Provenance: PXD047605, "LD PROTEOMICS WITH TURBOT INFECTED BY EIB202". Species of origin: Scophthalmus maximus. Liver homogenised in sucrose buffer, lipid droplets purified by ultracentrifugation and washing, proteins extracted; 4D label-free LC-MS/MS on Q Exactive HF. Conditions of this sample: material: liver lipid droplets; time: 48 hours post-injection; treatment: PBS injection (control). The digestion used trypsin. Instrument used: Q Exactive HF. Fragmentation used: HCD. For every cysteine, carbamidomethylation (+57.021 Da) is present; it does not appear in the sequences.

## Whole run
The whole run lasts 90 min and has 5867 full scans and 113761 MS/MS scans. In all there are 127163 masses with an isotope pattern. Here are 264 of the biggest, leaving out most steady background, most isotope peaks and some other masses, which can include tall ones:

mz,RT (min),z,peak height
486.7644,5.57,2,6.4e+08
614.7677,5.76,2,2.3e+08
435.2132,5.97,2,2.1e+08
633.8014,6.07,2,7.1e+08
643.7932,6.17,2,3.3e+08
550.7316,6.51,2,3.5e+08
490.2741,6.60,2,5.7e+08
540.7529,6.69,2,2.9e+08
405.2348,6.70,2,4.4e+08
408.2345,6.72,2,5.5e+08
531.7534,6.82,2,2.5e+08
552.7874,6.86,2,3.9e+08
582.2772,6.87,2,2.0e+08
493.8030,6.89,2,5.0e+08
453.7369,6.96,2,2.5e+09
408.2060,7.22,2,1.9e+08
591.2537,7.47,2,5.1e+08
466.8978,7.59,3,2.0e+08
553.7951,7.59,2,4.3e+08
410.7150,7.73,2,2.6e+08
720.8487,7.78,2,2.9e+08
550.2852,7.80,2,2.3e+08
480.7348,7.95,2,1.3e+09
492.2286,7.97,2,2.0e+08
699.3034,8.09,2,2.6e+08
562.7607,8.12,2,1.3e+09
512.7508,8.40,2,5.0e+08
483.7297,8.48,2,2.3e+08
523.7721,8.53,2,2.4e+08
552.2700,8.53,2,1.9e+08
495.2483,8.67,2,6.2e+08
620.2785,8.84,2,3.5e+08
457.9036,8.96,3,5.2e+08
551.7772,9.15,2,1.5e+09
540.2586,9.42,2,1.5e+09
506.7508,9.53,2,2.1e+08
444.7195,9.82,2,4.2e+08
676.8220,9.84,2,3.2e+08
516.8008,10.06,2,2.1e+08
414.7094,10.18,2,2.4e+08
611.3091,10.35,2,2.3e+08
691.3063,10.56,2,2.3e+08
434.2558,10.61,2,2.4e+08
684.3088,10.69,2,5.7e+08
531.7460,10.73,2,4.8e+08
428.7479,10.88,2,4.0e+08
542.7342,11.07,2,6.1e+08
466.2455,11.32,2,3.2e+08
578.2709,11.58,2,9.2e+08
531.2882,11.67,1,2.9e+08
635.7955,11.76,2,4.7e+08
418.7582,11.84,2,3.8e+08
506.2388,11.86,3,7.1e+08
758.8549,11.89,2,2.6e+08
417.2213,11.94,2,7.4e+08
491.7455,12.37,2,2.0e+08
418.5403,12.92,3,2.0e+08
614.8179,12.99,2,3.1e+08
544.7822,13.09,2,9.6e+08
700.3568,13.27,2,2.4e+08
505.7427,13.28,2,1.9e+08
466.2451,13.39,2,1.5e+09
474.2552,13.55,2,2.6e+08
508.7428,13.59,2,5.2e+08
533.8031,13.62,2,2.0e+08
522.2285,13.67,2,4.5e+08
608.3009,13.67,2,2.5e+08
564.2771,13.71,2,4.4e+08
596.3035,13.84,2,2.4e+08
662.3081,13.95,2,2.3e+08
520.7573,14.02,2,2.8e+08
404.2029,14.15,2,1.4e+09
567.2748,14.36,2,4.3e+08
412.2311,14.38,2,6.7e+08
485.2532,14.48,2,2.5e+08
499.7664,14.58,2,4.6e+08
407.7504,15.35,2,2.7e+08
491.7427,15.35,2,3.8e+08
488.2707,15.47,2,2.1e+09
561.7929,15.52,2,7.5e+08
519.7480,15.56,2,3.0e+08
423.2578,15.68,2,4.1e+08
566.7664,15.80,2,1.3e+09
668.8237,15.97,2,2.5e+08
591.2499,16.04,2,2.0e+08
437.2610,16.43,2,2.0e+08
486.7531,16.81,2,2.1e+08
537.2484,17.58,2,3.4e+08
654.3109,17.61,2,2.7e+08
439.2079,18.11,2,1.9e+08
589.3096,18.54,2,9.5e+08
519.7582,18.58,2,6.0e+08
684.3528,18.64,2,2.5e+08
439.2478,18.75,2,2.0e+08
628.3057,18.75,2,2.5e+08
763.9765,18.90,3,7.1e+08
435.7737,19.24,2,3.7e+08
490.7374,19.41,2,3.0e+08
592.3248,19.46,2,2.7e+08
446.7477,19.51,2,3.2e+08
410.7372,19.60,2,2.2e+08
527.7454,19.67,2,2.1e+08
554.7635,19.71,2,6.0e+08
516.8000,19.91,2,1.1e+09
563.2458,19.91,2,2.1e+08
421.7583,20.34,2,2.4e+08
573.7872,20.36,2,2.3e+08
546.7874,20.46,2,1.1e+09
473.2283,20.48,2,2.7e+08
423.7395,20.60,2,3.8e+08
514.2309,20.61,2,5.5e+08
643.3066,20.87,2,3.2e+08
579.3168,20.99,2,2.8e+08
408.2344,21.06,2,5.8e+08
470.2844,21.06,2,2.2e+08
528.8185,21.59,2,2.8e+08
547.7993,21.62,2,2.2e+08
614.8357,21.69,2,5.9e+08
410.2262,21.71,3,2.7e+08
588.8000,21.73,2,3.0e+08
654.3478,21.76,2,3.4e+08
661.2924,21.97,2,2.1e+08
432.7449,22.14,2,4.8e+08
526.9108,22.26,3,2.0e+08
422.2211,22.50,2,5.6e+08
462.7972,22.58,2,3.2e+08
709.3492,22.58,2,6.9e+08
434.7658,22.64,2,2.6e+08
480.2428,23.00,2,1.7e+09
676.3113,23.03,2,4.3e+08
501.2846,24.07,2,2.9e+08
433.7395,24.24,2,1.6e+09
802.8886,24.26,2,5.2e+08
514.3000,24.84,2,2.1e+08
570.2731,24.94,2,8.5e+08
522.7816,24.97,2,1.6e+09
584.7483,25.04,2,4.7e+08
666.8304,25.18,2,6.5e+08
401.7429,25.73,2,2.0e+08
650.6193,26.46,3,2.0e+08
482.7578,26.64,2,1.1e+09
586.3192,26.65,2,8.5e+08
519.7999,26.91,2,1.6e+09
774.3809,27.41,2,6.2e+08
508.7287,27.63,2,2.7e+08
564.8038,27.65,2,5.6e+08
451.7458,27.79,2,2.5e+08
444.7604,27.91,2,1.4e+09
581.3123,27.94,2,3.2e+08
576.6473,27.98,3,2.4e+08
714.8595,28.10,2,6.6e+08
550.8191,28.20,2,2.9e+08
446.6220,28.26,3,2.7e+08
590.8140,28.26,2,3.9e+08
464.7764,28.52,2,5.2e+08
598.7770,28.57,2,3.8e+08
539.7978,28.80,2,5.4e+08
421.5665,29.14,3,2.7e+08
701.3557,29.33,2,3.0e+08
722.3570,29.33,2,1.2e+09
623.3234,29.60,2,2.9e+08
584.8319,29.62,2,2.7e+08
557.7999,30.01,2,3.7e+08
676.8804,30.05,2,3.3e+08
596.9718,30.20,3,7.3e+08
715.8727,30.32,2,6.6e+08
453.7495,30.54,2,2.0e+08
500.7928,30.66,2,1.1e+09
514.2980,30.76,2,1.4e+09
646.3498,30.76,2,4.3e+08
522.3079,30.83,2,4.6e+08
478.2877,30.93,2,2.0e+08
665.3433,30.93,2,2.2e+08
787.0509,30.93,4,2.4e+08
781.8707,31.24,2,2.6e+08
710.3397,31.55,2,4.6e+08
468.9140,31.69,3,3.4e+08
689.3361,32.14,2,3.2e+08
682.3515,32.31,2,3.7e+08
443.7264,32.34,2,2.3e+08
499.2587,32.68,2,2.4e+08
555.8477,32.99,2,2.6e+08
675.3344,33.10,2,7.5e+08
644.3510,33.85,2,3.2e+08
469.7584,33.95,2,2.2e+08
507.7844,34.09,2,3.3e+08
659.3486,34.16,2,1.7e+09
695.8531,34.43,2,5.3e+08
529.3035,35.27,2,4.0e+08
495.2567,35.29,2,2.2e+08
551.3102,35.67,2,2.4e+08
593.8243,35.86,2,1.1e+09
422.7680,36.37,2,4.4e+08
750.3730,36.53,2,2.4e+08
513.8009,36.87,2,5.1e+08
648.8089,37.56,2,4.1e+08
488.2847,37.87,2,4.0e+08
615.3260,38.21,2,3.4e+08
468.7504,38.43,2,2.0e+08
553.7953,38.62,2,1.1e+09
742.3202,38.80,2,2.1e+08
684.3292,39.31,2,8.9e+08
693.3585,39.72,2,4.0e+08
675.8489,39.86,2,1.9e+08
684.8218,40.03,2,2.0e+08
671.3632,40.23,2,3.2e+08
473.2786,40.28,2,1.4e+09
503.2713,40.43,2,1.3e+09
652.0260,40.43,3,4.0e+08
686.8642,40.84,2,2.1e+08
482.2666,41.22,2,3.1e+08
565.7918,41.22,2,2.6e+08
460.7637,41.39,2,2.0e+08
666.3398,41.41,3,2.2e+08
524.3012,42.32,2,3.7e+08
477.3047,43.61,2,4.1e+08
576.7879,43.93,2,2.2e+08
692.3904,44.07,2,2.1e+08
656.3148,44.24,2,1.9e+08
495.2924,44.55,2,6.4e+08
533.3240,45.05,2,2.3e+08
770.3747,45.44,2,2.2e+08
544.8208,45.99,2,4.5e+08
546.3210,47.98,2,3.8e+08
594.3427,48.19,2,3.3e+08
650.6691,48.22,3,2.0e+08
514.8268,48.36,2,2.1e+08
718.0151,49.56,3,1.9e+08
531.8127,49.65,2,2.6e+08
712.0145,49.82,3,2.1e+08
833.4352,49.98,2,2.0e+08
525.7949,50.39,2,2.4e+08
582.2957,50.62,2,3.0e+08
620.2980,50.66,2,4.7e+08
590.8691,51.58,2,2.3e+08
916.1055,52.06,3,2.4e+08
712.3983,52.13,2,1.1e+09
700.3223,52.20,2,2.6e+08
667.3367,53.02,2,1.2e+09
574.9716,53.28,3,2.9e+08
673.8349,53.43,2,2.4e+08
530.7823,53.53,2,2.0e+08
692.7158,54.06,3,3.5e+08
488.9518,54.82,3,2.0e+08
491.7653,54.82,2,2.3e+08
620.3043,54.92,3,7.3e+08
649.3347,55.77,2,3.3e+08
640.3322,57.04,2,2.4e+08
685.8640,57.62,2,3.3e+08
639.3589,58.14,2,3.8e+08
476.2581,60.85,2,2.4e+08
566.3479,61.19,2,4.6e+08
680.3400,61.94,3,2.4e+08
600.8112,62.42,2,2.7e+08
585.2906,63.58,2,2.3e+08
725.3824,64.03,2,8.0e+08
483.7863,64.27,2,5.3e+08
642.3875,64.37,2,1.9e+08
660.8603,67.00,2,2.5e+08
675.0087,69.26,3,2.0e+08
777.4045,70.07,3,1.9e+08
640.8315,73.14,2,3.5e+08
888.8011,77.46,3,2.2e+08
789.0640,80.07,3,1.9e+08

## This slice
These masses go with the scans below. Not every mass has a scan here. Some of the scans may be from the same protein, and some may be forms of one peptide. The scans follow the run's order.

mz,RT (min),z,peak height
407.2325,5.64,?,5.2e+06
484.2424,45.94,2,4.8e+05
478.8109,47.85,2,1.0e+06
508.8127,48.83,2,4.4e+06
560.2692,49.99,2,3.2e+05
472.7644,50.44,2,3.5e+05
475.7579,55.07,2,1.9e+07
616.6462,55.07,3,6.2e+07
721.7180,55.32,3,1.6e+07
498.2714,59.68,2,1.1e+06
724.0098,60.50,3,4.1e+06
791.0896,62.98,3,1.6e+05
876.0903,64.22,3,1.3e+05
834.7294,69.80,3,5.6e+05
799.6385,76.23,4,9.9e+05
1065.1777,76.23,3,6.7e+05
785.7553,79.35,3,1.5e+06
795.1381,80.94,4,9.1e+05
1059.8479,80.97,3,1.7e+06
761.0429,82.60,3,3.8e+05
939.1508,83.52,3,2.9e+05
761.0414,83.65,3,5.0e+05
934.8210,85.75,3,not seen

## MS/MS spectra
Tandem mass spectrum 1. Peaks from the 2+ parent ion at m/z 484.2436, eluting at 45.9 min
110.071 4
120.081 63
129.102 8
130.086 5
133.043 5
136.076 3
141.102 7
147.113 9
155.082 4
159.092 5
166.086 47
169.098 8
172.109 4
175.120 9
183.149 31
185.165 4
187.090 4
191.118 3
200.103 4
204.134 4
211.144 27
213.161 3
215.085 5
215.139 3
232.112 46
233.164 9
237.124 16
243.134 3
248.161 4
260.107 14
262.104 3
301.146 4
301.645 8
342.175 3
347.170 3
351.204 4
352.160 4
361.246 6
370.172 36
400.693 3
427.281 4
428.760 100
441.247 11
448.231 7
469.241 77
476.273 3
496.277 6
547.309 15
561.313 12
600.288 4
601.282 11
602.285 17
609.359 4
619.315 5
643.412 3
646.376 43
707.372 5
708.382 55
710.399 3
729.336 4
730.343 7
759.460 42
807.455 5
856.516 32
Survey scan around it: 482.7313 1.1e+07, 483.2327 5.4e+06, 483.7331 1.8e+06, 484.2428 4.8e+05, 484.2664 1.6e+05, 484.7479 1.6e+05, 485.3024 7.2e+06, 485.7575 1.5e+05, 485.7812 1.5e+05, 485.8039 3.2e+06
Assignments: 120.08 [immonium F]; 133.04 [a1]; 159.09 [immonium W]; 175.12 [y1]; 232.11 [a2]; 260.11 [b2]; 448.23 [y3]; 561.31 [y4]; 708.38 [y5]; 807.46 [y6]
Match: CVFLSWR
Match confidence: very strong
Source protein: Trafficking protein particle complex subunit 11 (SMAX5B_006919, A0A2U9CA07)

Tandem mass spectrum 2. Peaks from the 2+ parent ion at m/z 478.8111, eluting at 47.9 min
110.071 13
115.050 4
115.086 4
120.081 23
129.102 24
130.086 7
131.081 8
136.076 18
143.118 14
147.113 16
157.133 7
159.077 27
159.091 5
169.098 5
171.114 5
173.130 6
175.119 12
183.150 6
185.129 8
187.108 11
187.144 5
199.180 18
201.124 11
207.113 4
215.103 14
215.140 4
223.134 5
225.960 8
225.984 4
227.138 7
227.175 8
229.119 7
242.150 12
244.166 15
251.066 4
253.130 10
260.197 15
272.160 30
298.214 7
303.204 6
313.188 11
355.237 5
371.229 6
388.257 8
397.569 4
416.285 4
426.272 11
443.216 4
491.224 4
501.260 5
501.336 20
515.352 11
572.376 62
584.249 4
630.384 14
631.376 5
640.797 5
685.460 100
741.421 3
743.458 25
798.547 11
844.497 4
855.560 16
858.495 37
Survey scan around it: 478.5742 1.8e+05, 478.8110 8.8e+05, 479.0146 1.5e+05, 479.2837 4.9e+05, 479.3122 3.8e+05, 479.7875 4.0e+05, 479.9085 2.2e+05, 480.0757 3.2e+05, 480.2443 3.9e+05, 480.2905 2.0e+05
Assignments: 129.10 [y1-H2O]; 130.09 [y1-NH3]; 131.08 [a2]; 143.12 [GI-CO internal]; 147.11 [y1]; 157.13 [LA-CO internal]; 159.08 [b2]; 171.11 [GI internal]; 185.13 [LA internal]; 199.18 [IL-CO internal]; 227.18 [IL internal]; 242.15 [LQ internal]; 244.17 [a3]; 260.20 [y2]; 272.16 [b3]; 298.21 [ILA internal]; 313.19 [ALQ internal]; 371.23 [y3-NH3]; 388.26 [y3]; 426.27 [LALQ internal]; 501.34 [y4]; 572.38 [y5]; 685.46 [y6]; 798.55 [y7]; 855.56 [y8]
Match: TGILALQIK
Match confidence: very strong
Source protein: Trafficking protein particle complex subunit 11 (SMAX5B_006919, A0A2U9CA07)
Probable second peptide in the scan: VDLDVLGVK (2+, m/z 479.28): 215.10 [b2]; 303.20 [y3]; 416.29 [y4]; 443.22 [b4]; 515.35 [y5]; 630.38 [y6]; 858.50 [y8]

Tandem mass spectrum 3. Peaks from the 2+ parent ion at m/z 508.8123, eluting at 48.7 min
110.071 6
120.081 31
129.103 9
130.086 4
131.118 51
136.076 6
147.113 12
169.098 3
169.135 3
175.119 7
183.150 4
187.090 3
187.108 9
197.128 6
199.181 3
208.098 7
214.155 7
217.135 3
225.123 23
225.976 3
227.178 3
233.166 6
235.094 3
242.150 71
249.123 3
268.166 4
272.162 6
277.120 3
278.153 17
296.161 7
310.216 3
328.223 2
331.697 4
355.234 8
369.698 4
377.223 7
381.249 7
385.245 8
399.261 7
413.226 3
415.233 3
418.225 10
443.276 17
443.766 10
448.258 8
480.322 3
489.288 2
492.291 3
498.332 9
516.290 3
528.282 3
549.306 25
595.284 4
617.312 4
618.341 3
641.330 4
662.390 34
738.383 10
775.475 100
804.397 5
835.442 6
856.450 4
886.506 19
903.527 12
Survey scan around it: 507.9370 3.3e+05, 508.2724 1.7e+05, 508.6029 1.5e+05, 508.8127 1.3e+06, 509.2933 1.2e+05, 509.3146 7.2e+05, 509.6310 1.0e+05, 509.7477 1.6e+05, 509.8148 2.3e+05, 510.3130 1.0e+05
Assignments: 129.10 [y1-H2O]; 130.09 [y1-NH3]; 147.11 [y1]; 214.16 [a2]; 225.12 [b2-NH3]; 242.15 [b2]; 272.16 [TAV internal]; 278.15 [y2]; 328.22 [LIT internal]; 331.70 [y6^2+]; 355.23 [b3]; 377.22 [y3]; 385.25 [ITAV internal]; 399.26 [LITA internal]; 448.26 [y4]; 549.31 [y5]; 662.39 [y6]; 775.48 [y7]; 886.51 [y8-NH3]; 903.53 [y8]
Match: LQLITAVMK
Match confidence: very strong
Source protein: NADH-cytochrome b5 reductase 3 (LOC118292995, A0A8D2ZUJ6)

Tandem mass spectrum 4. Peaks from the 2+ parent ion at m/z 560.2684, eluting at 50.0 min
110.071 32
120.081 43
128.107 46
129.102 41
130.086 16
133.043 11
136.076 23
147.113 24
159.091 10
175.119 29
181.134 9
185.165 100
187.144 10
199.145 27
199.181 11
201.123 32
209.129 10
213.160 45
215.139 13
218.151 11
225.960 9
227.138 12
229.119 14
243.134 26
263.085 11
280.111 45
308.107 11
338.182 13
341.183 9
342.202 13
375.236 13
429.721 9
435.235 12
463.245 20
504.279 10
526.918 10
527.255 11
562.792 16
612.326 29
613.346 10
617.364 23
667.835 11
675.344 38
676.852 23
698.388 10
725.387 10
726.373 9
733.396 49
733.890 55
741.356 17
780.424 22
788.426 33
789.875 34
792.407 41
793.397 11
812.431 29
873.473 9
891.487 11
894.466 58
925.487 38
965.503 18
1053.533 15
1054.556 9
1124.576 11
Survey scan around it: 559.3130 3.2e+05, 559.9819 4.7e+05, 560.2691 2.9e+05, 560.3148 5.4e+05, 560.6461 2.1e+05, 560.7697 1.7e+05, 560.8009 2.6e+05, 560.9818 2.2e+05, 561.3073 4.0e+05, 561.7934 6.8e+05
Assignments: 120.08 [immonium F]; 129.10 [y1-H2O]; 130.09 [y1-NH3]; 133.04 [a1]; 147.11 [y1]; 201.12 [y2-NH3]; 218.15 [y2]; 280.11 [a2]; 308.11 [b2]; 341.18 [y6-NH3^2+]; 698.39 [y6]; 812.43 [y7]
Match: CFNFSFVAK
Match confidence: weak
Source protein: Trafficking protein particle complex subunit 11 (SMAX5B_006919, A0A2U9CA07), if the peptide is right

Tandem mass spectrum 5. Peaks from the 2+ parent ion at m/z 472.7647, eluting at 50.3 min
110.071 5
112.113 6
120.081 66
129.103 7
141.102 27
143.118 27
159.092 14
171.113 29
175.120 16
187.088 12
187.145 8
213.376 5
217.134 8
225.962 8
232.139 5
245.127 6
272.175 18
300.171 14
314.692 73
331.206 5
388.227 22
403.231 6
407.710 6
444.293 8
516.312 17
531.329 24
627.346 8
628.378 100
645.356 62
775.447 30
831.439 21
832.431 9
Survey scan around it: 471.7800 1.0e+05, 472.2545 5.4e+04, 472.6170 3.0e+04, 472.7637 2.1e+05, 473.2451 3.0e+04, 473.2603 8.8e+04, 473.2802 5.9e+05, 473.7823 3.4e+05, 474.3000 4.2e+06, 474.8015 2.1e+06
Assignments: 159.09 [immonium W]; 175.12 [y1]; 272.18 [a2]; 300.17 [b2]; 403.23 [y3]; 407.71 [y6-NH3^2+]; 516.31 [y4]; 627.35 [y5-H2O]; 645.36 [y5]; 831.44 [y6]
Match: LWELLDR
Match confidence: weak
Could also be: LWEILDR - weak
The sequence fits with Ile and with Leu.
Source protein: ATP-binding cassette sub-family B member 10 mitochondrial (F2P81_004668, A0A6A4TKC5)

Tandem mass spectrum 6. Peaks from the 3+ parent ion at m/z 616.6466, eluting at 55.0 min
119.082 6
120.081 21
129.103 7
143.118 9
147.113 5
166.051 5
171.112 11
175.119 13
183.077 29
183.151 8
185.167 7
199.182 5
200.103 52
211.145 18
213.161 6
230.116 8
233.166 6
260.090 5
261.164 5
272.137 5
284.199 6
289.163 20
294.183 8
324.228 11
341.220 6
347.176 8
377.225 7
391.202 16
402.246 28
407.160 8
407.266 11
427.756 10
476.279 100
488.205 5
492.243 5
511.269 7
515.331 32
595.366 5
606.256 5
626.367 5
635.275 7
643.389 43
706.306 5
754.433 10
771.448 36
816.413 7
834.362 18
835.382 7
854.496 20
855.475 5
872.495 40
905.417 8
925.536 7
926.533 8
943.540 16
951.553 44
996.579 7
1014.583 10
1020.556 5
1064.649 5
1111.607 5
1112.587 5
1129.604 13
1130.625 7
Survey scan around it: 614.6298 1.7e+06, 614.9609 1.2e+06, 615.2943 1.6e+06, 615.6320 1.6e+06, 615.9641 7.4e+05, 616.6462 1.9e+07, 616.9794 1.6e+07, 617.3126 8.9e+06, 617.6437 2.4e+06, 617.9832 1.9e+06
Assignments: no assignments
Match: unassigned

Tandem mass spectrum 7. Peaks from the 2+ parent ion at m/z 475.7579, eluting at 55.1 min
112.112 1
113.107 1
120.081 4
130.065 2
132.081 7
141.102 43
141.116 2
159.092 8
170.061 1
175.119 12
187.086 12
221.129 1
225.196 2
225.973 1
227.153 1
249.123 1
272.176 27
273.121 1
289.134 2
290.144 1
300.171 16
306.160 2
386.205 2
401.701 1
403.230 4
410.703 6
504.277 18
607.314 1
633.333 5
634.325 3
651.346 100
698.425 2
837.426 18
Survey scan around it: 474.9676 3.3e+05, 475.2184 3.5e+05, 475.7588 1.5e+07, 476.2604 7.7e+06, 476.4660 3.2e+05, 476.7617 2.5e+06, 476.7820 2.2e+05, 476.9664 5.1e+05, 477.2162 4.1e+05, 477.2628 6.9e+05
Assignments: 120.08 [immonium F]; 159.09 [immonium W]; 175.12 [y1]; 221.13 [FT-CO internal]; 249.12 [FT internal]; 272.18 [a2]; 273.12 [y2-NH3]; 290.14 [y2]; 300.17 [b2]; 386.21 [y3-NH3]; 403.23 [y3]; 410.70 [y6-NH3^2+]; 504.28 [y4]; 633.33 [y5-H2O]; 634.33 [y5-NH3]; 651.35 [y5]; 837.43 [y6]
Match: LWFTLDR
Match confidence: very strong
Source protein: NADH-cytochrome b5 reductase 3 (LOC118292995, A0A8D2ZUJ6)

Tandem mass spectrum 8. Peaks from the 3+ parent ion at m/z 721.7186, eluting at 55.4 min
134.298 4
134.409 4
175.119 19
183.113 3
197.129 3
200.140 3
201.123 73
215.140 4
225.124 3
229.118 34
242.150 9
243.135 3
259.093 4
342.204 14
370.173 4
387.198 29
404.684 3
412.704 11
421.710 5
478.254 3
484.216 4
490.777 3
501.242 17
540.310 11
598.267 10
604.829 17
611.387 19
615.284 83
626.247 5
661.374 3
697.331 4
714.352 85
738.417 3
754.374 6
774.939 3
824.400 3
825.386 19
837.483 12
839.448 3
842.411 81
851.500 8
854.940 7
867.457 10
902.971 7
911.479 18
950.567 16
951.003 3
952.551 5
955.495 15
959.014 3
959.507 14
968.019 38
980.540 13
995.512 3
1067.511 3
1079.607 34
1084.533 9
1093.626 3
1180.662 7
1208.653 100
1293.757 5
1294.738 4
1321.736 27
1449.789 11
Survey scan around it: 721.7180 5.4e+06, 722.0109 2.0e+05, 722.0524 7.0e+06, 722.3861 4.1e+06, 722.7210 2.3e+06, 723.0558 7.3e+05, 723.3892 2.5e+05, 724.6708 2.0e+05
Assignments: 175.12 [y1]; 201.12 [a2]; 215.14 [EL-CO internal]; 225.12 [EL-H2O internal]; 229.12 [b2]; 242.15 [IQ internal]; 243.14 [EL internal]; 259.09 [EE internal]; 342.20 [b3]; 370.17 [y3-NH3]; 387.20 [y3]; 412.70 [y7-H2O^2+]; 421.71 [y7^2+]; 478.25 [y8^2+]; 484.22 [y4-NH3]; 501.24 [y4]; 540.31 [b9^2+]; 604.83 [b10^2+]; 611.39 [b5]; 615.28 [y5]; 661.37 [b11^2+]; 697.33 [y6-NH3]; 714.35 [y6]; 774.94 [b13^2+]; 824.40 [y7-H2O]; 825.39 [y7-NH3]; 837.48 [b7]; 842.41 [y7]; 854.94 [y14^2+]; 902.97 [y15-NH3^2+]; 911.48 [y15^2+]; 950.57 [b8]; 955.50 [y8]; 959.01 [y16-H2O^2+]; 959.51 [y16-NH3^2+]; 968.02 [y16^2+]; 1067.51 [y9-NH3]; 1079.61 [b9]; 1084.53 [y9]; 1180.66 [a10]; 1208.65 [b10]; 1321.74 [b11]; 1449.79 [b12]
Match: DILLRPELEEIQVNNPDR
Match confidence: very strong
Source protein: NADH-cytochrome b5 reductase 3 (LOC118292995, A0A8D2ZUJ6)

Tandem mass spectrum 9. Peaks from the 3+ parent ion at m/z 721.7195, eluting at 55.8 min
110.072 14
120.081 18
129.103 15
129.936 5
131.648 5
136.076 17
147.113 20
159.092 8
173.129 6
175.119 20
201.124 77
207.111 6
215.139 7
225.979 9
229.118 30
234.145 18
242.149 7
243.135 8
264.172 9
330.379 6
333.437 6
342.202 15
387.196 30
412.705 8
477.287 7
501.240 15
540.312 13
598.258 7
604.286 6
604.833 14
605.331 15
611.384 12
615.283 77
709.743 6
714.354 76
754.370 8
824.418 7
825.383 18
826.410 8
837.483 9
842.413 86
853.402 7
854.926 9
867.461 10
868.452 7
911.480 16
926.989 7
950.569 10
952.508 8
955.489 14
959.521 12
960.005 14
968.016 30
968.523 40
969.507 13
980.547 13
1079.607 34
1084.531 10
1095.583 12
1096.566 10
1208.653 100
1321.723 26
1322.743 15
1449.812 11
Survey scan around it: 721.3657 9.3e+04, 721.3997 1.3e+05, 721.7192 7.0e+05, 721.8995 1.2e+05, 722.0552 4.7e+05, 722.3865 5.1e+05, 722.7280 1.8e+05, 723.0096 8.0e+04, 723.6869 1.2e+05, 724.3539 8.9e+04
The same precursor as scan 8 and at about the same time. Recurring here: that scan's y5, y6, y7, y8, y9, y14^2+, y15^2+ and y16^2+.
Assignments: 175.12 [y1]; 201.12 [a2]; 215.14 [EL-CO internal]; 229.12 [b2]; 242.15 [IQ internal]; 243.14 [EL internal]; 342.20 [b3]; 387.20 [y3]; 412.71 [y7-H2O^2+]; 501.24 [y4]; 540.31 [b9^2+]; 598.26 [y5-NH3]; 604.83 [b10^2+]; 605.33 [b10^2+ isotope]; 611.38 [b5]; 615.28 [y5]; 714.35 [y6]; 825.38 [y7-NH3]; 837.48 [b7]; 842.41 [y7]; 854.93 [y14^2+]; 911.48 [y15^2+]; 950.57 [b8]; 955.49 [y8]; 959.52 [y16-NH3^2+]; 968.02 [y16^2+]; 968.52 [y16^2+ isotope]; 1079.61 [b9]; 1084.53 [y9]; 1208.65 [b10]; 1321.72 [b11]; 1449.81 [b12]
Match: DILLRPELEEIQVNNPDR
Match confidence: very strong
Source protein: NADH-cytochrome b5 reductase 3 (LOC118292995, A0A8D2ZUJ6)

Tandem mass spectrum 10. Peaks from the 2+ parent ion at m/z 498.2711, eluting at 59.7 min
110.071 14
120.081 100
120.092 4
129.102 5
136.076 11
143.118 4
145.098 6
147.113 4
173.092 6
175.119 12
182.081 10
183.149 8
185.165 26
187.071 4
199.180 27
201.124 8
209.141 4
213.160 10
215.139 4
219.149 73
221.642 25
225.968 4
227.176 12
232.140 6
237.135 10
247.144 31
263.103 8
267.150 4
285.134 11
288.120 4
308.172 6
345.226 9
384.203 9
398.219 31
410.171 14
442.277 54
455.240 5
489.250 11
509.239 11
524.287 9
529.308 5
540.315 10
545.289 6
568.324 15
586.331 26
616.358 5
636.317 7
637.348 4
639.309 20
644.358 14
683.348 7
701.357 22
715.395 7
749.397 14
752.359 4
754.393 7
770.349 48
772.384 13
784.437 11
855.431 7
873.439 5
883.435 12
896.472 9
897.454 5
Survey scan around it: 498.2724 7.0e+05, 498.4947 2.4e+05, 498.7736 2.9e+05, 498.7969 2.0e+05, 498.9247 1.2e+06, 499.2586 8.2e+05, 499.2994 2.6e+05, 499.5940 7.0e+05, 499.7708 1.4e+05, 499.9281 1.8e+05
Assignments: 110.07 [immonium H]; 120.08 [immonium F]; 136.08 [immonium Y]; 182.08 [y1]; 219.15 [a2]; 247.14 [b2]; 308.17 [HVA internal]; 384.20 [FHV internal]; 398.22 [LFH internal]; 455.24 [FHVA internal]; 489.25 [y4]; 545.29 [FLFH internal]; 636.32 [y5]; 644.36 [b5]; 749.40 [y6]; 896.47 [y7]
Match: VFLFHVAY
Match confidence: strong
Source protein: Trafficking protein particle complex subunit 11 (SMAX5B_006919, A0A2U9CA07)

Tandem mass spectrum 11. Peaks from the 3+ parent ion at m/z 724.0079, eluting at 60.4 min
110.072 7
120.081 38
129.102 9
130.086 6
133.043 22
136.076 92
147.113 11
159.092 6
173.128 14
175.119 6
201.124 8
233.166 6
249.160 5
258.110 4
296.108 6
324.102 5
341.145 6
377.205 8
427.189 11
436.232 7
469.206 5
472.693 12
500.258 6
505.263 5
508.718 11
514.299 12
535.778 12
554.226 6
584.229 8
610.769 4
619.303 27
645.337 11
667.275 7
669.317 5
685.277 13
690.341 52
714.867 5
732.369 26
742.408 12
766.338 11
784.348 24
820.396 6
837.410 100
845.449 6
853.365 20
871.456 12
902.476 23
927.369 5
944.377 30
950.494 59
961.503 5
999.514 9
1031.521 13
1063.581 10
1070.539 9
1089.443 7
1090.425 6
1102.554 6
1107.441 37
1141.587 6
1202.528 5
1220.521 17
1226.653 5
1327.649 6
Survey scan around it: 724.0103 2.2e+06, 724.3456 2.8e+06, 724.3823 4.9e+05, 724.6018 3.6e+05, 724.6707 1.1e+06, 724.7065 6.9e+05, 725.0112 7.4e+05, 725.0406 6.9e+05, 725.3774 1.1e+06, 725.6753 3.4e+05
Assignments: 120.08 [immonium F]; 129.10 [y1-H2O]; 130.09 [y1-NH3]; 133.04 [immonium C(cam)]; 136.08 [immonium Y]; 147.11 [y1]; 173.13 [TV-CO internal]; 201.12 [TV internal]; 296.11 [CY-CO internal]; 324.10 [CY internal]; 341.15 [b3]; 377.21 [y3]; 469.21 [PQDQ internal]; 505.26 [y4]; 584.23 [b5]; 619.30 [y5]; 667.28 [b6-H2O]; 669.32 [PQDQTV internal]; 685.28 [b6]; 690.34 [y6]; 766.34 [b7-H2O]; 784.35 [b7]; 837.41 [y7]; 944.38 [b8]; 950.49 [y8]; 1063.58 [y9]; 1090.43 [b9-NH3]; 1107.44 [b9]; 1220.52 [b10]; 1226.65 [y10]
Match: DPQDQTVCYLLFANQTEK
Match confidence: strong
Source protein: NADH-cytochrome b5 reductase 3 (LOC118292995, A0A8D2ZUJ6)

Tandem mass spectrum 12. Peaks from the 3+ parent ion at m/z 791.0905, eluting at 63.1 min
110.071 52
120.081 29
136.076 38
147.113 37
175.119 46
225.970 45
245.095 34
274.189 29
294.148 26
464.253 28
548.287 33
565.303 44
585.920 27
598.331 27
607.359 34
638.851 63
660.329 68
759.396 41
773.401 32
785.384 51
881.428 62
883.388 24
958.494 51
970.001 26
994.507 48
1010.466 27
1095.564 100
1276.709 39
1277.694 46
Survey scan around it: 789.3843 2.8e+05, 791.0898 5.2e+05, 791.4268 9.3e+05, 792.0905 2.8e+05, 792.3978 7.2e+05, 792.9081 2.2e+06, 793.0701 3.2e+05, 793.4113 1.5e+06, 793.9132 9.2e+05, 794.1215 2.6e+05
Assignments: 110.07 [immonium H]; 147.11 [y1]; 245.10 [PM(ox) internal]; 294.15 [y2]; 464.25 [y4]; 548.29 [b12^2+]; 565.30 [y5]; 638.85 [y11^2+]; 881.43 [b10]; 994.51 [b11]; 1095.56 [b12]; 1276.71 [y11]
Match: HVGMIAGGTGITPM(ox)LQLITAVM(ox)K
Match confidence: strong
Source protein: NADH-cytochrome b5 reductase 3 (LOC118292995, A0A8D2ZUJ6)

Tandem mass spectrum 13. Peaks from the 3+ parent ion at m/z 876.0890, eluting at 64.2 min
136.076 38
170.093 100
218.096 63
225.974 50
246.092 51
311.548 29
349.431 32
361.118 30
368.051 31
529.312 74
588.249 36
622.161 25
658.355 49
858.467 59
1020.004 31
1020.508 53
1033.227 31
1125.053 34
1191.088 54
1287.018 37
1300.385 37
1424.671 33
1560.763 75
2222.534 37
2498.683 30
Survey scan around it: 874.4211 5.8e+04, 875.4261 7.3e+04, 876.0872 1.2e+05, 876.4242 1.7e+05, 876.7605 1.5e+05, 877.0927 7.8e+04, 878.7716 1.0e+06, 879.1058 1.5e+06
Assignments: 218.10 [a2]; 246.09 [b2]; 361.12 [b3]; 529.31 [y5]; 588.25 [b5]; 658.36 [y6]; 858.47 [y8]; 1020.00 [y18^2+]; 1020.51 [y18^2+ isotope]; 1125.05 [y20-NH3^2+]; 1191.09 [y21^2+]; 1560.76 [y14]
Match: NMDQVLDLHPEDFDVTVEPGVTR
Match confidence: strong
Source protein: Probable D-lactate dehydrogenase, mitochondrial (ldhd, A0A2U9BZT1)

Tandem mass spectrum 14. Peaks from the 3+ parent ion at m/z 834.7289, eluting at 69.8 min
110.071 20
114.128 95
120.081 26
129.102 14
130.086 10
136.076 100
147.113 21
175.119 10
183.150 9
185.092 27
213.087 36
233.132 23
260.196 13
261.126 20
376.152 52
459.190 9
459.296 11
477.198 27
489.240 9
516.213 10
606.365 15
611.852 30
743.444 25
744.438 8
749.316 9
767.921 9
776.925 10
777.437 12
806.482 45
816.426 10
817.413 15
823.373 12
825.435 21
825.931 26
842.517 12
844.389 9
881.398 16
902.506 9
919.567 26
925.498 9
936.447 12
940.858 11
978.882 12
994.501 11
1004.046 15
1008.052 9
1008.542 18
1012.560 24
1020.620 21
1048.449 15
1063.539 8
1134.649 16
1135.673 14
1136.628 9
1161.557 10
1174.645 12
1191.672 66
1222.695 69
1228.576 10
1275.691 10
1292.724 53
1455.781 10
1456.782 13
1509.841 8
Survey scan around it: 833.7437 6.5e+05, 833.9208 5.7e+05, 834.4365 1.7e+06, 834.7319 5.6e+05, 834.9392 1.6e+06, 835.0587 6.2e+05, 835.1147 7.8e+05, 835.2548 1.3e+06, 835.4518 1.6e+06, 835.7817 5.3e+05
Assignments: 110.07 [immonium H]; 120.08 [immonium F]; 136.08 [immonium Y]; 175.12 [y1]; 516.21 [b9-NH3^2+]; 823.37 [y7]; 936.45 [y8]; 1048.45 [b9]; 1228.58 [y10]
Match: FSNHASFQEILYELNDYAGQR
Match confidence: weak
Source protein: Thyroid hormone receptor interactor 10 (TRIP10, A0A8D2ZE87), if the peptide is right
Probable second peptide in the scan: DPYTGNTISLFQALK (2+, m/z 834.44): 147.11 [y1]; 213.09 [b2]; 260.20 [y2]; 376.15 [b3]; 459.30 [y4]; 477.20 [b4]; 606.37 [y5]; 749.32 [b7]; 806.48 [y7]; 919.57 [y8]; 1134.65 [y10]; 1191.67 [y11]; 1292.72 [y12]; 1455.78 [y13]

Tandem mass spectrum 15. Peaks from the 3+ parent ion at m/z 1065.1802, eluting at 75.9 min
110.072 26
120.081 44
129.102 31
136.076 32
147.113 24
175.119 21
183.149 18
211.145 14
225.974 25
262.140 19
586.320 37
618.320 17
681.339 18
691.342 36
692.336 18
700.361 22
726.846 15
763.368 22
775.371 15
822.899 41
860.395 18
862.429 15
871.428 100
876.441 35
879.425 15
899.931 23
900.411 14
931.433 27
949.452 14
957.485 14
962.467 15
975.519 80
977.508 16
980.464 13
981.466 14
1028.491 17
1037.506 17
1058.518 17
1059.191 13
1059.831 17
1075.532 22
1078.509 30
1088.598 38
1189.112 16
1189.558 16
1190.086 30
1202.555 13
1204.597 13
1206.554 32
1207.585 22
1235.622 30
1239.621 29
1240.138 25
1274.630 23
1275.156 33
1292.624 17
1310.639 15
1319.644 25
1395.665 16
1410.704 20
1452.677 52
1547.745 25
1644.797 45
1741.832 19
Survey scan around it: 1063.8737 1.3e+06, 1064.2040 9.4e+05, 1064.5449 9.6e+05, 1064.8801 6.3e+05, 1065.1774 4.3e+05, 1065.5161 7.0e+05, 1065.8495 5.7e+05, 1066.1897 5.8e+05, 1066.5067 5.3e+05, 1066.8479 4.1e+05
Assignments: 120.08 [immonium F]; 129.10 [y1-H2O]; 147.11 [y1]; 183.15 [a2]; 211.15 [b2]; 262.14 [y2]; 586.32 [y5]; 692.34 [b7]; 700.36 [y6]; 763.37 [b8]; 822.90 [y14^2+]; 860.40 [y7]; 862.43 [y15-H2O^2+]; 871.43 [y15^2+]; 876.44 [b9]; 899.93 [y16^2+]; 931.43 [y8]; 975.52 [b10]; 1059.19 [prec-H2O^3+]; 1078.51 [y9]; 1088.60 [b11]; 1206.55 [y10]; 1207.59 [y21-NH3^2+]; 1235.62 [b12]; 1319.64 [y11]; 1395.67 [b13]; 1452.68 [b14]; 1547.75 [y13]; 1644.80 [y14]; 1741.83 [y15]
Match: LPPPGDDALVLM(ox)CGPPPMIQFACNPNLDK
Match confidence: very strong
Source protein: NADH-cytochrome b5 reductase 3 (LOC118292995, A0A8D2ZUJ6)

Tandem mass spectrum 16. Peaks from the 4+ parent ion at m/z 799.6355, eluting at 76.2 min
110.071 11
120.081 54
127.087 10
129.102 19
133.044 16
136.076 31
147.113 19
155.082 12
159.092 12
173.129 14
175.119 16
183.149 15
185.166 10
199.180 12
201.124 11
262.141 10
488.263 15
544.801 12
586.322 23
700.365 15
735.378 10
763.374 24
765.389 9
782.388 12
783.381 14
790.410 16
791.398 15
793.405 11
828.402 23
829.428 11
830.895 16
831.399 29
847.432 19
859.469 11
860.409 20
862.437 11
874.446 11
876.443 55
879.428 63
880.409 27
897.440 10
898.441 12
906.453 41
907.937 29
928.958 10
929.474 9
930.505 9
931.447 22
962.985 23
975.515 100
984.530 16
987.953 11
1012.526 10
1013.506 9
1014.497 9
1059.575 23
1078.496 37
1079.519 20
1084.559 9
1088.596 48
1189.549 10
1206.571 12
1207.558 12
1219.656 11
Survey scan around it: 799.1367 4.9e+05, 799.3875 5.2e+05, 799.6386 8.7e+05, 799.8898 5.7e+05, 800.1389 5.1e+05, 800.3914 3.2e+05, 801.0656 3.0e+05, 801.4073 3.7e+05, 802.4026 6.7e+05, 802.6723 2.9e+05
Assignments: 120.08 [immonium F]; 127.09 [PG-CO internal]; 129.10 [y1-H2O]; 133.04 [immonium C(cam)]; 147.11 [y1]; 155.08 [PG internal]; 183.15 [a2]; 262.14 [y2]; 586.32 [y5]; 700.37 [y6]; 763.37 [b8]; 782.39 [y13^2+]; 830.90 [y14^2+]; 831.40 [y14^2+ isotope]; 847.43 [y15-CH4SO^2+]; 860.41 [y7]; 876.44 [b9]; 879.43 [y15^2+]; 907.94 [y16^2+]; 931.45 [y8]; 975.52 [b10]; 987.95 [y17^2+]; 1078.50 [y9]; 1088.60 [b11]; 1189.55 [y10-NH3]; 1206.57 [y10]; 1207.56 [y21-NH3^2+]; 1219.66 [b12]
Match: LPPPGDDALVLMCGPPPM(ox)IQFACNPNLDK via the M+2 peak
Match confidence: strong
Source protein: NADH-cytochrome b5 reductase 3 (LOC118292995, A0A8D2ZUJ6)

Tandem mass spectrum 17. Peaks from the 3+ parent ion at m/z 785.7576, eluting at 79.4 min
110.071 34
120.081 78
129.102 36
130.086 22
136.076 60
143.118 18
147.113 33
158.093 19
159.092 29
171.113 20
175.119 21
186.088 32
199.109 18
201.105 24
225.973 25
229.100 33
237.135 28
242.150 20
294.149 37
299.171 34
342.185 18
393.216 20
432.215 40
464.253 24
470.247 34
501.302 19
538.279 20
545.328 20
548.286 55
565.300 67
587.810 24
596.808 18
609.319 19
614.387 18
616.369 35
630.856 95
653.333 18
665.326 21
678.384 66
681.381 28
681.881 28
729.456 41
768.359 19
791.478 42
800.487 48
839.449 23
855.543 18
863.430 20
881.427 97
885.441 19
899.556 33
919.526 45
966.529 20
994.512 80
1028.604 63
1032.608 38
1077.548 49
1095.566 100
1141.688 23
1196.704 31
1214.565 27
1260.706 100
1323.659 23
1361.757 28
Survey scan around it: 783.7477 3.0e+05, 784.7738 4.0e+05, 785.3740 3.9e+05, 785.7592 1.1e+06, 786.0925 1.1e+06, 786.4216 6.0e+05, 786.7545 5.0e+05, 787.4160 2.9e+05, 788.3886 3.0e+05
Against scan 12, this peptide measures about 16.00 Da lighter. The peaks in common include scan 12's b10, b11, b12, b12^2+, y1, y2, y4 and y5. Shifted by that mass, divided by the ion's charge: scan 12's y11 to 1260.71, y11^2+ to 630.86.
Assignments: 110.07 [immonium H]; 129.10 [y1-H2O]; 130.09 [y1-NH3]; 143.12 [GI-CO internal]; 147.11 [y1]; 171.11 [GI internal]; 186.09 [AGG internal]; 199.11 [TP internal]; 201.11 [PM-CO internal]; 229.10 [PM internal]; 237.14 [b2]; 242.15 [LQ internal]; 294.15 [y2]; 299.17 [IAGG internal]; 342.19 [PML internal]; 393.22 [y3]; 432.22 [b10-H2O^2+]; 464.25 [y4]; 470.25 [PMLQ internal]; 501.30 [y5-CH4SO]; 538.28 [b5]; 548.29 [b12^2+]; 565.30 [y5]; 587.81 [b13-H2O^2+]; 596.81 [b13^2+]; 609.32 [b6]; 614.39 [y6-CH4SO]; 630.86 [y11^2+]; 653.33 [b14-H2O^2+]; 678.38 [y6]; 681.38 [y12^2+]; 681.88 [y12^2+ isotope]; 791.48 [y7]; 839.45 [b17^2+]; 863.43 [b10-H2O]; 881.43 [b10]; 919.53 [y8]; 994.51 [b11]; 1032.61 [y9]; 1077.55 [b12-H2O]; 1095.57 [b12]; 1196.70 [y11-CH4SO]; 1260.71 [y11]; 1323.66 [b14]; 1361.76 [y12]
Match: HVGMIAGGTGITPMLQLITAVM(ox)K
Match confidence: very strong
Source protein: NADH-cytochrome b5 reductase 3 (LOC118292995, A0A8D2ZUJ6)

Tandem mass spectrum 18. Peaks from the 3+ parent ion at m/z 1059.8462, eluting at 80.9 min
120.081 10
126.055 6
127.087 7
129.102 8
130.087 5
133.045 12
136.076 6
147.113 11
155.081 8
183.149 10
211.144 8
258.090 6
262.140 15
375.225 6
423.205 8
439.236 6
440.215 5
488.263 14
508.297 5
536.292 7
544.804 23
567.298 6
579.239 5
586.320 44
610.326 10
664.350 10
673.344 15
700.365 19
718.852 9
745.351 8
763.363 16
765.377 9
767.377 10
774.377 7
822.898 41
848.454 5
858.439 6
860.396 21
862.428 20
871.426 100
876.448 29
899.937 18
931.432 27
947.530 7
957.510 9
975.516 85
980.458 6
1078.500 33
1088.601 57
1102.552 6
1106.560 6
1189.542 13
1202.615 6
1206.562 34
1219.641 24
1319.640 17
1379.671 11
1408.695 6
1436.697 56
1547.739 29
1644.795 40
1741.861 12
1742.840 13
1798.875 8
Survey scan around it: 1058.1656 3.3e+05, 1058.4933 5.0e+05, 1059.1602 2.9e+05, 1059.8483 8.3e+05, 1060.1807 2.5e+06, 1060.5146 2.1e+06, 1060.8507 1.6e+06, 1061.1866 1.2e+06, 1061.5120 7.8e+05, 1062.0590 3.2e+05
Compared with scan 15, the neutral mass is about 16.00 Da lighter. Recurring here: scan 15's y9, y10, y11, y13, y14, y14^2+, y15^2+ and y16^2+. Shifted by that mass: scan 15's b12 to 1219.64, b13 to 1379.67, b14 to 1436.70.
Assignments: 120.08 [immonium F]; 127.09 [PG-CO internal]; 129.10 [y1-H2O]; 130.09 [y1-NH3]; 133.05 [immonium C(cam)]; 147.11 [y1]; 155.08 [PG internal]; 183.15 [a2]; 211.14 [b2]; 262.14 [y2]; 375.23 [y3]; 423.21 [PPPM internal]; 439.24 [PPMI internal]; 440.22 [PNLD internal]; 536.29 [PPPMI internal]; 567.30 [PPMIQ internal]; 579.24 [PPPGDD internal]; 586.32 [y5]; 664.35 [PPPMIQ internal]; 700.37 [y6]; 745.35 [b8-H2O]; 763.36 [b8]; 774.38 [y13^2+]; 822.90 [y14^2+]; 848.45 [a9]; 858.44 [b9-H2O]; 860.40 [y7]; 862.43 [y15-H2O^2+]; 871.43 [y15^2+]; 876.45 [b9]; 899.94 [y16^2+]; 931.43 [y8]; 957.51 [b10-H2O]; 975.52 [b10]; 1078.50 [y9]; 1088.60 [b11]; 1189.54 [y10-NH3]; 1206.56 [y10]; 1219.64 [b12]; 1319.64 [y11]; 1379.67 [b13]; 1408.70 [a14]; 1436.70 [b14]; 1547.74 [y13]; 1644.80 [y14]; 1798.88 [y16]
Match: LPPPGDDALVLMCGPPPMIQFACNPNLDK
Match confidence: strong
Source protein: NADH-cytochrome b5 reductase 3 (LOC118292995, A0A8D2ZUJ6)

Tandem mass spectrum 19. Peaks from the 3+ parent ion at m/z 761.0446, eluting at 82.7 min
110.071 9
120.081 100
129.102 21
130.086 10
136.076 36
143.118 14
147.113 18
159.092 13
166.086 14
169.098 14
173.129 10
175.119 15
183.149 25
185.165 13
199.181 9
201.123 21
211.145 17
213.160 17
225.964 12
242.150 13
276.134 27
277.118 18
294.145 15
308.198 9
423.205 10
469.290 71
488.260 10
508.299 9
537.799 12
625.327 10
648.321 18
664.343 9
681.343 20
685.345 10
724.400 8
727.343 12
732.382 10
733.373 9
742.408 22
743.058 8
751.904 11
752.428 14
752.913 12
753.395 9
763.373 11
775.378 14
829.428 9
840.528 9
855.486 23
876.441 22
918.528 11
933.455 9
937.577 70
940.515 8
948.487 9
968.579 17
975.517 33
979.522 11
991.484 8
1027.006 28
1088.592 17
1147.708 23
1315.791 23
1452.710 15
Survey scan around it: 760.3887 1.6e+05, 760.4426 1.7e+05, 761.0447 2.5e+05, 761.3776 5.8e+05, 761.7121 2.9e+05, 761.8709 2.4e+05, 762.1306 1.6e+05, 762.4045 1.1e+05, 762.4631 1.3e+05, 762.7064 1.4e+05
Compared with scan 15, this peptide measures about 912.41 Da lighter. Recurring here: scan 15's b2, b8, b9, b10 and b11. Shifted by that mass: scan 15's y10 to 294.15 (y2 here), y14 to 732.38 (y6 here), y15 to 829.43 (y7 here).
Assignments: 120.08 [immonium F]; 166.09 [y1]; 183.15 [a2]; 211.15 [b2]; 276.13 [y2-H2O]; 277.12 [y2-NH3]; 294.15 [y2]; 308.20 [b3]; 423.21 [PPPM internal]; 732.38 [y6]; 763.37 [b8]; 829.43 [y7]; 876.44 [b9]; 975.52 [b10]; 1088.59 [b11]; 1452.71 [b14]
Match: LPPPGDDALVLM(ox)CGPPPMIQF
Match confidence: very strong
Source protein: NADH-cytochrome b5 reductase 3 (LOC118292995, A0A8D2ZUJ6)

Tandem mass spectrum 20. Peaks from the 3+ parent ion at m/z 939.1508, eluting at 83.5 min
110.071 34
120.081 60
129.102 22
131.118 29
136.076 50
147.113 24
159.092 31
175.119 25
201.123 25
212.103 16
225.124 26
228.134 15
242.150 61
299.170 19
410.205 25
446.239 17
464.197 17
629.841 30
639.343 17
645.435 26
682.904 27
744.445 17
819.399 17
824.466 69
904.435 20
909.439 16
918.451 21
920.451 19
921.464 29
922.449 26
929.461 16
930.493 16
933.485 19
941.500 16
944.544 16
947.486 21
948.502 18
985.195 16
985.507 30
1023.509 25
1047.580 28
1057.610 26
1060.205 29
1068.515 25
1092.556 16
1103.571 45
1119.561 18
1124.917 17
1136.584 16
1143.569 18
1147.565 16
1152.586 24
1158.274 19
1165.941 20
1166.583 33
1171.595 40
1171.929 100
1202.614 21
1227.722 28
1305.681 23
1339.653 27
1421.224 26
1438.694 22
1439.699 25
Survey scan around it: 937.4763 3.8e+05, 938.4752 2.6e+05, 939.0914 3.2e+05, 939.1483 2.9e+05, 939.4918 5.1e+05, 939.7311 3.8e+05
Assignments: no assignments
Match: not identified

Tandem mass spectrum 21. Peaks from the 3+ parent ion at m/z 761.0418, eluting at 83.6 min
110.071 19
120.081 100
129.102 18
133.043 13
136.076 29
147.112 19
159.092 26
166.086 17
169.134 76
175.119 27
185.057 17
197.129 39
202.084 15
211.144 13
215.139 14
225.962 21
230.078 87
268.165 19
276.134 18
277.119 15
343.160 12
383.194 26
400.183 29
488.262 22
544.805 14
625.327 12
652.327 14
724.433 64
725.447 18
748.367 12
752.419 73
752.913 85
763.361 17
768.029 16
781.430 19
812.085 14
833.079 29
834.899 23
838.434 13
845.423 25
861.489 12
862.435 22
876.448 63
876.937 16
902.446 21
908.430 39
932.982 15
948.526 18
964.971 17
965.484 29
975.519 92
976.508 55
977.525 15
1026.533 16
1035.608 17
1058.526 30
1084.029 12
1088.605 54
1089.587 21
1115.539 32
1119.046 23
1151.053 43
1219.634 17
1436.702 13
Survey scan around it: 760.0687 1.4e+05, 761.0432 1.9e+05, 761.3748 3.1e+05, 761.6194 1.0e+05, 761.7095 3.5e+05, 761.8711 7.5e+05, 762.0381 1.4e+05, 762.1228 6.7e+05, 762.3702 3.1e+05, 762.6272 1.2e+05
The same precursor as scan 19. A modification may sit on another residue here, which would move the fragments between the two sites. Recurring here: that scan's b2, b8, b9, b10, b11 and y1.
Assignments: 120.08 [immonium F]; 133.04 [immonium C(cam)]; 166.09 [y1]; 211.14 [b2]; 276.13 [y2-H2O]; 277.12 [y2-NH3]; 748.37 [y6]; 763.36 [b8]; 781.43 [y7-CH4SO]; 845.42 [y7]; 876.45 [b9]; 902.45 [y8]; 975.52 [b10]; 1088.61 [b11]; 1219.63 [b12]; 1436.70 [b14]
Match: LPPPGDDALVLMCGPPPM(ox)IQF
Match confidence: strong
Source protein: NADH-cytochrome b5 reductase 3 (LOC118292995, A0A8D2ZUJ6)

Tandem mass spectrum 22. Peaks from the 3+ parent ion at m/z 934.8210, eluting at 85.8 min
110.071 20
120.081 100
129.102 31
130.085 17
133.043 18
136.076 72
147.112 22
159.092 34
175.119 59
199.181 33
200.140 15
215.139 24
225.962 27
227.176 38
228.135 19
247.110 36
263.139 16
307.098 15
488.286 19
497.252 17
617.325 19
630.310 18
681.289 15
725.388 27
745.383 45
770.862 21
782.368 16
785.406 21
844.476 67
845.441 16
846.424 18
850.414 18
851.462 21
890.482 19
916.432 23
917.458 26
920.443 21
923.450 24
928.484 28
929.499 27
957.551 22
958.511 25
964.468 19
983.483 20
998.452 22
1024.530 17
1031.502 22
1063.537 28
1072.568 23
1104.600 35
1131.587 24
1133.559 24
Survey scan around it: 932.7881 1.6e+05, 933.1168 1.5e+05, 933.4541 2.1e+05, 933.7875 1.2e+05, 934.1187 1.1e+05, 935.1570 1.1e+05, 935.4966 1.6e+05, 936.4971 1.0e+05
Assignments: 120.08 [immonium F]; 175.12 [y1]; 199.18 [a2]; 227.18 [b2]; 488.29 [y4]; 617.33 [y5]; 745.38 [y6]; 957.55 [y8]; 1104.60 [y9]
Match: ILLLDEATSALDAENEFLVQEALER
Match confidence: strong
Source protein: ATP-binding cassette sub-family B member 10 mitochondrial (F2P81_004668, A0A6A4TKC5)

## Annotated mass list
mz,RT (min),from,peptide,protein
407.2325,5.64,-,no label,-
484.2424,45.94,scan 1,CVFLSWR,Trafficking protein particle complex subunit 11 (A0A2U9CA07)
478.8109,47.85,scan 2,TGILALQIK,Trafficking protein particle complex subunit 11 (A0A2U9CA07)
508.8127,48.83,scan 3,LQLITAVMK,NADH-cytochrome b5 reductase 3 (A0A8D2ZUJ6)
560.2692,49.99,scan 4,CFNFSFVAK (uncertain),"Trafficking protein particle complex subunit 11 (A0A2U9CA07), if the peptide is right"
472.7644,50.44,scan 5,LWELLDR (I or L uncertain),ATP-binding cassette sub-family B member 10 mitochondrial (A0A6A4TKC5)
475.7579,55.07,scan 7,LWFTLDR,NADH-cytochrome b5 reductase 3 (A0A8D2ZUJ6)
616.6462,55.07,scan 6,no label,-
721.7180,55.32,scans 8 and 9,DILLRPELEEIQVNNPDR,NADH-cytochrome b5 reductase 3 (A0A8D2ZUJ6)
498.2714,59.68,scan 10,VFLFHVAY,Trafficking protein particle complex subunit 11 (A0A2U9CA07)
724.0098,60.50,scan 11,DPQDQTVCYLLFANQTEK,NADH-cytochrome b5 reductase 3 (A0A8D2ZUJ6)
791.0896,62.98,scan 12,HVGMIAGGTGITPM(ox)LQLITAVM(ox)K,NADH-cytochrome b5 reductase 3 (A0A8D2ZUJ6)
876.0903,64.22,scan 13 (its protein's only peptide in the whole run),NMDQVLDLHPEDFDVTVEPGVTR,ldhd (rests on one peptide)
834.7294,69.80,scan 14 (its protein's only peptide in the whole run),FSNHASFQEILYELNDYAGQR (uncertain),"TRIP10, if the peptide is right (rests on one peptide)"
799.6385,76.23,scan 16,LPPPGDDALVLMCGPPPM(ox)IQFACNPNLDK via the M+2 peak,NADH-cytochrome b5 reductase 3 (A0A8D2ZUJ6)
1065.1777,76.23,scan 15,LPPPGDDALVLM(ox)CGPPPMIQFACNPNLDK,NADH-cytochrome b5 reductase 3 (A0A8D2ZUJ6)
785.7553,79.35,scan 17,HVGMIAGGTGITPMLQLITAVM(ox)K,NADH-cytochrome b5 reductase 3 (A0A8D2ZUJ6)
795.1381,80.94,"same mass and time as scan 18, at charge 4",LPPPGDDALVLMCGPPPMIQFACNPNLDK,NADH-cytochrome b5 reductase 3 (A0A8D2ZUJ6)
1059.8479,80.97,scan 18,LPPPGDDALVLMCGPPPMIQFACNPNLDK,NADH-cytochrome b5 reductase 3 (A0A8D2ZUJ6)
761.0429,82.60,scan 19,LPPPGDDALVLM(ox)CGPPPMIQF,NADH-cytochrome b5 reductase 3 (A0A8D2ZUJ6)
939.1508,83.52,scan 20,no label,-
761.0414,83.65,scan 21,LPPPGDDALVLMCGPPPM(ox)IQF,NADH-cytochrome b5 reductase 3 (A0A8D2ZUJ6)
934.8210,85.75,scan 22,ILLLDEATSALDAENEFLVQEALER,ATP-binding cassette sub-family B member 10 mitochondrial (A0A6A4TKC5)

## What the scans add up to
- Scans 1, 2 and 10: 3 peptides of Trafficking protein particle complex subunit 11 (SMAX5B_006919, A0A2U9CA07). These scans cover residues 413-421, 687-693 and 843-850 of its 1124 residues. Scan 4 may belong here too.
- Scans 3, 7, 8, 9, 11, 12, 15, 16, 17, 18, 19 and 21: 7 peptides of NADH-cytochrome b5 reductase 3 (LOC118292995, A0A8D2ZUJ6). These scans cover residues 172-230, 233-239 and 260-288 of its 429 residues.
- Scans 5 and 22: 2 peptides of ATP-binding cassette sub-family B member 10 mitochondrial (F2P81_004668, A0A6A4TKC5). These scans cover residues 259-265 and 448-472 of its 855 residues.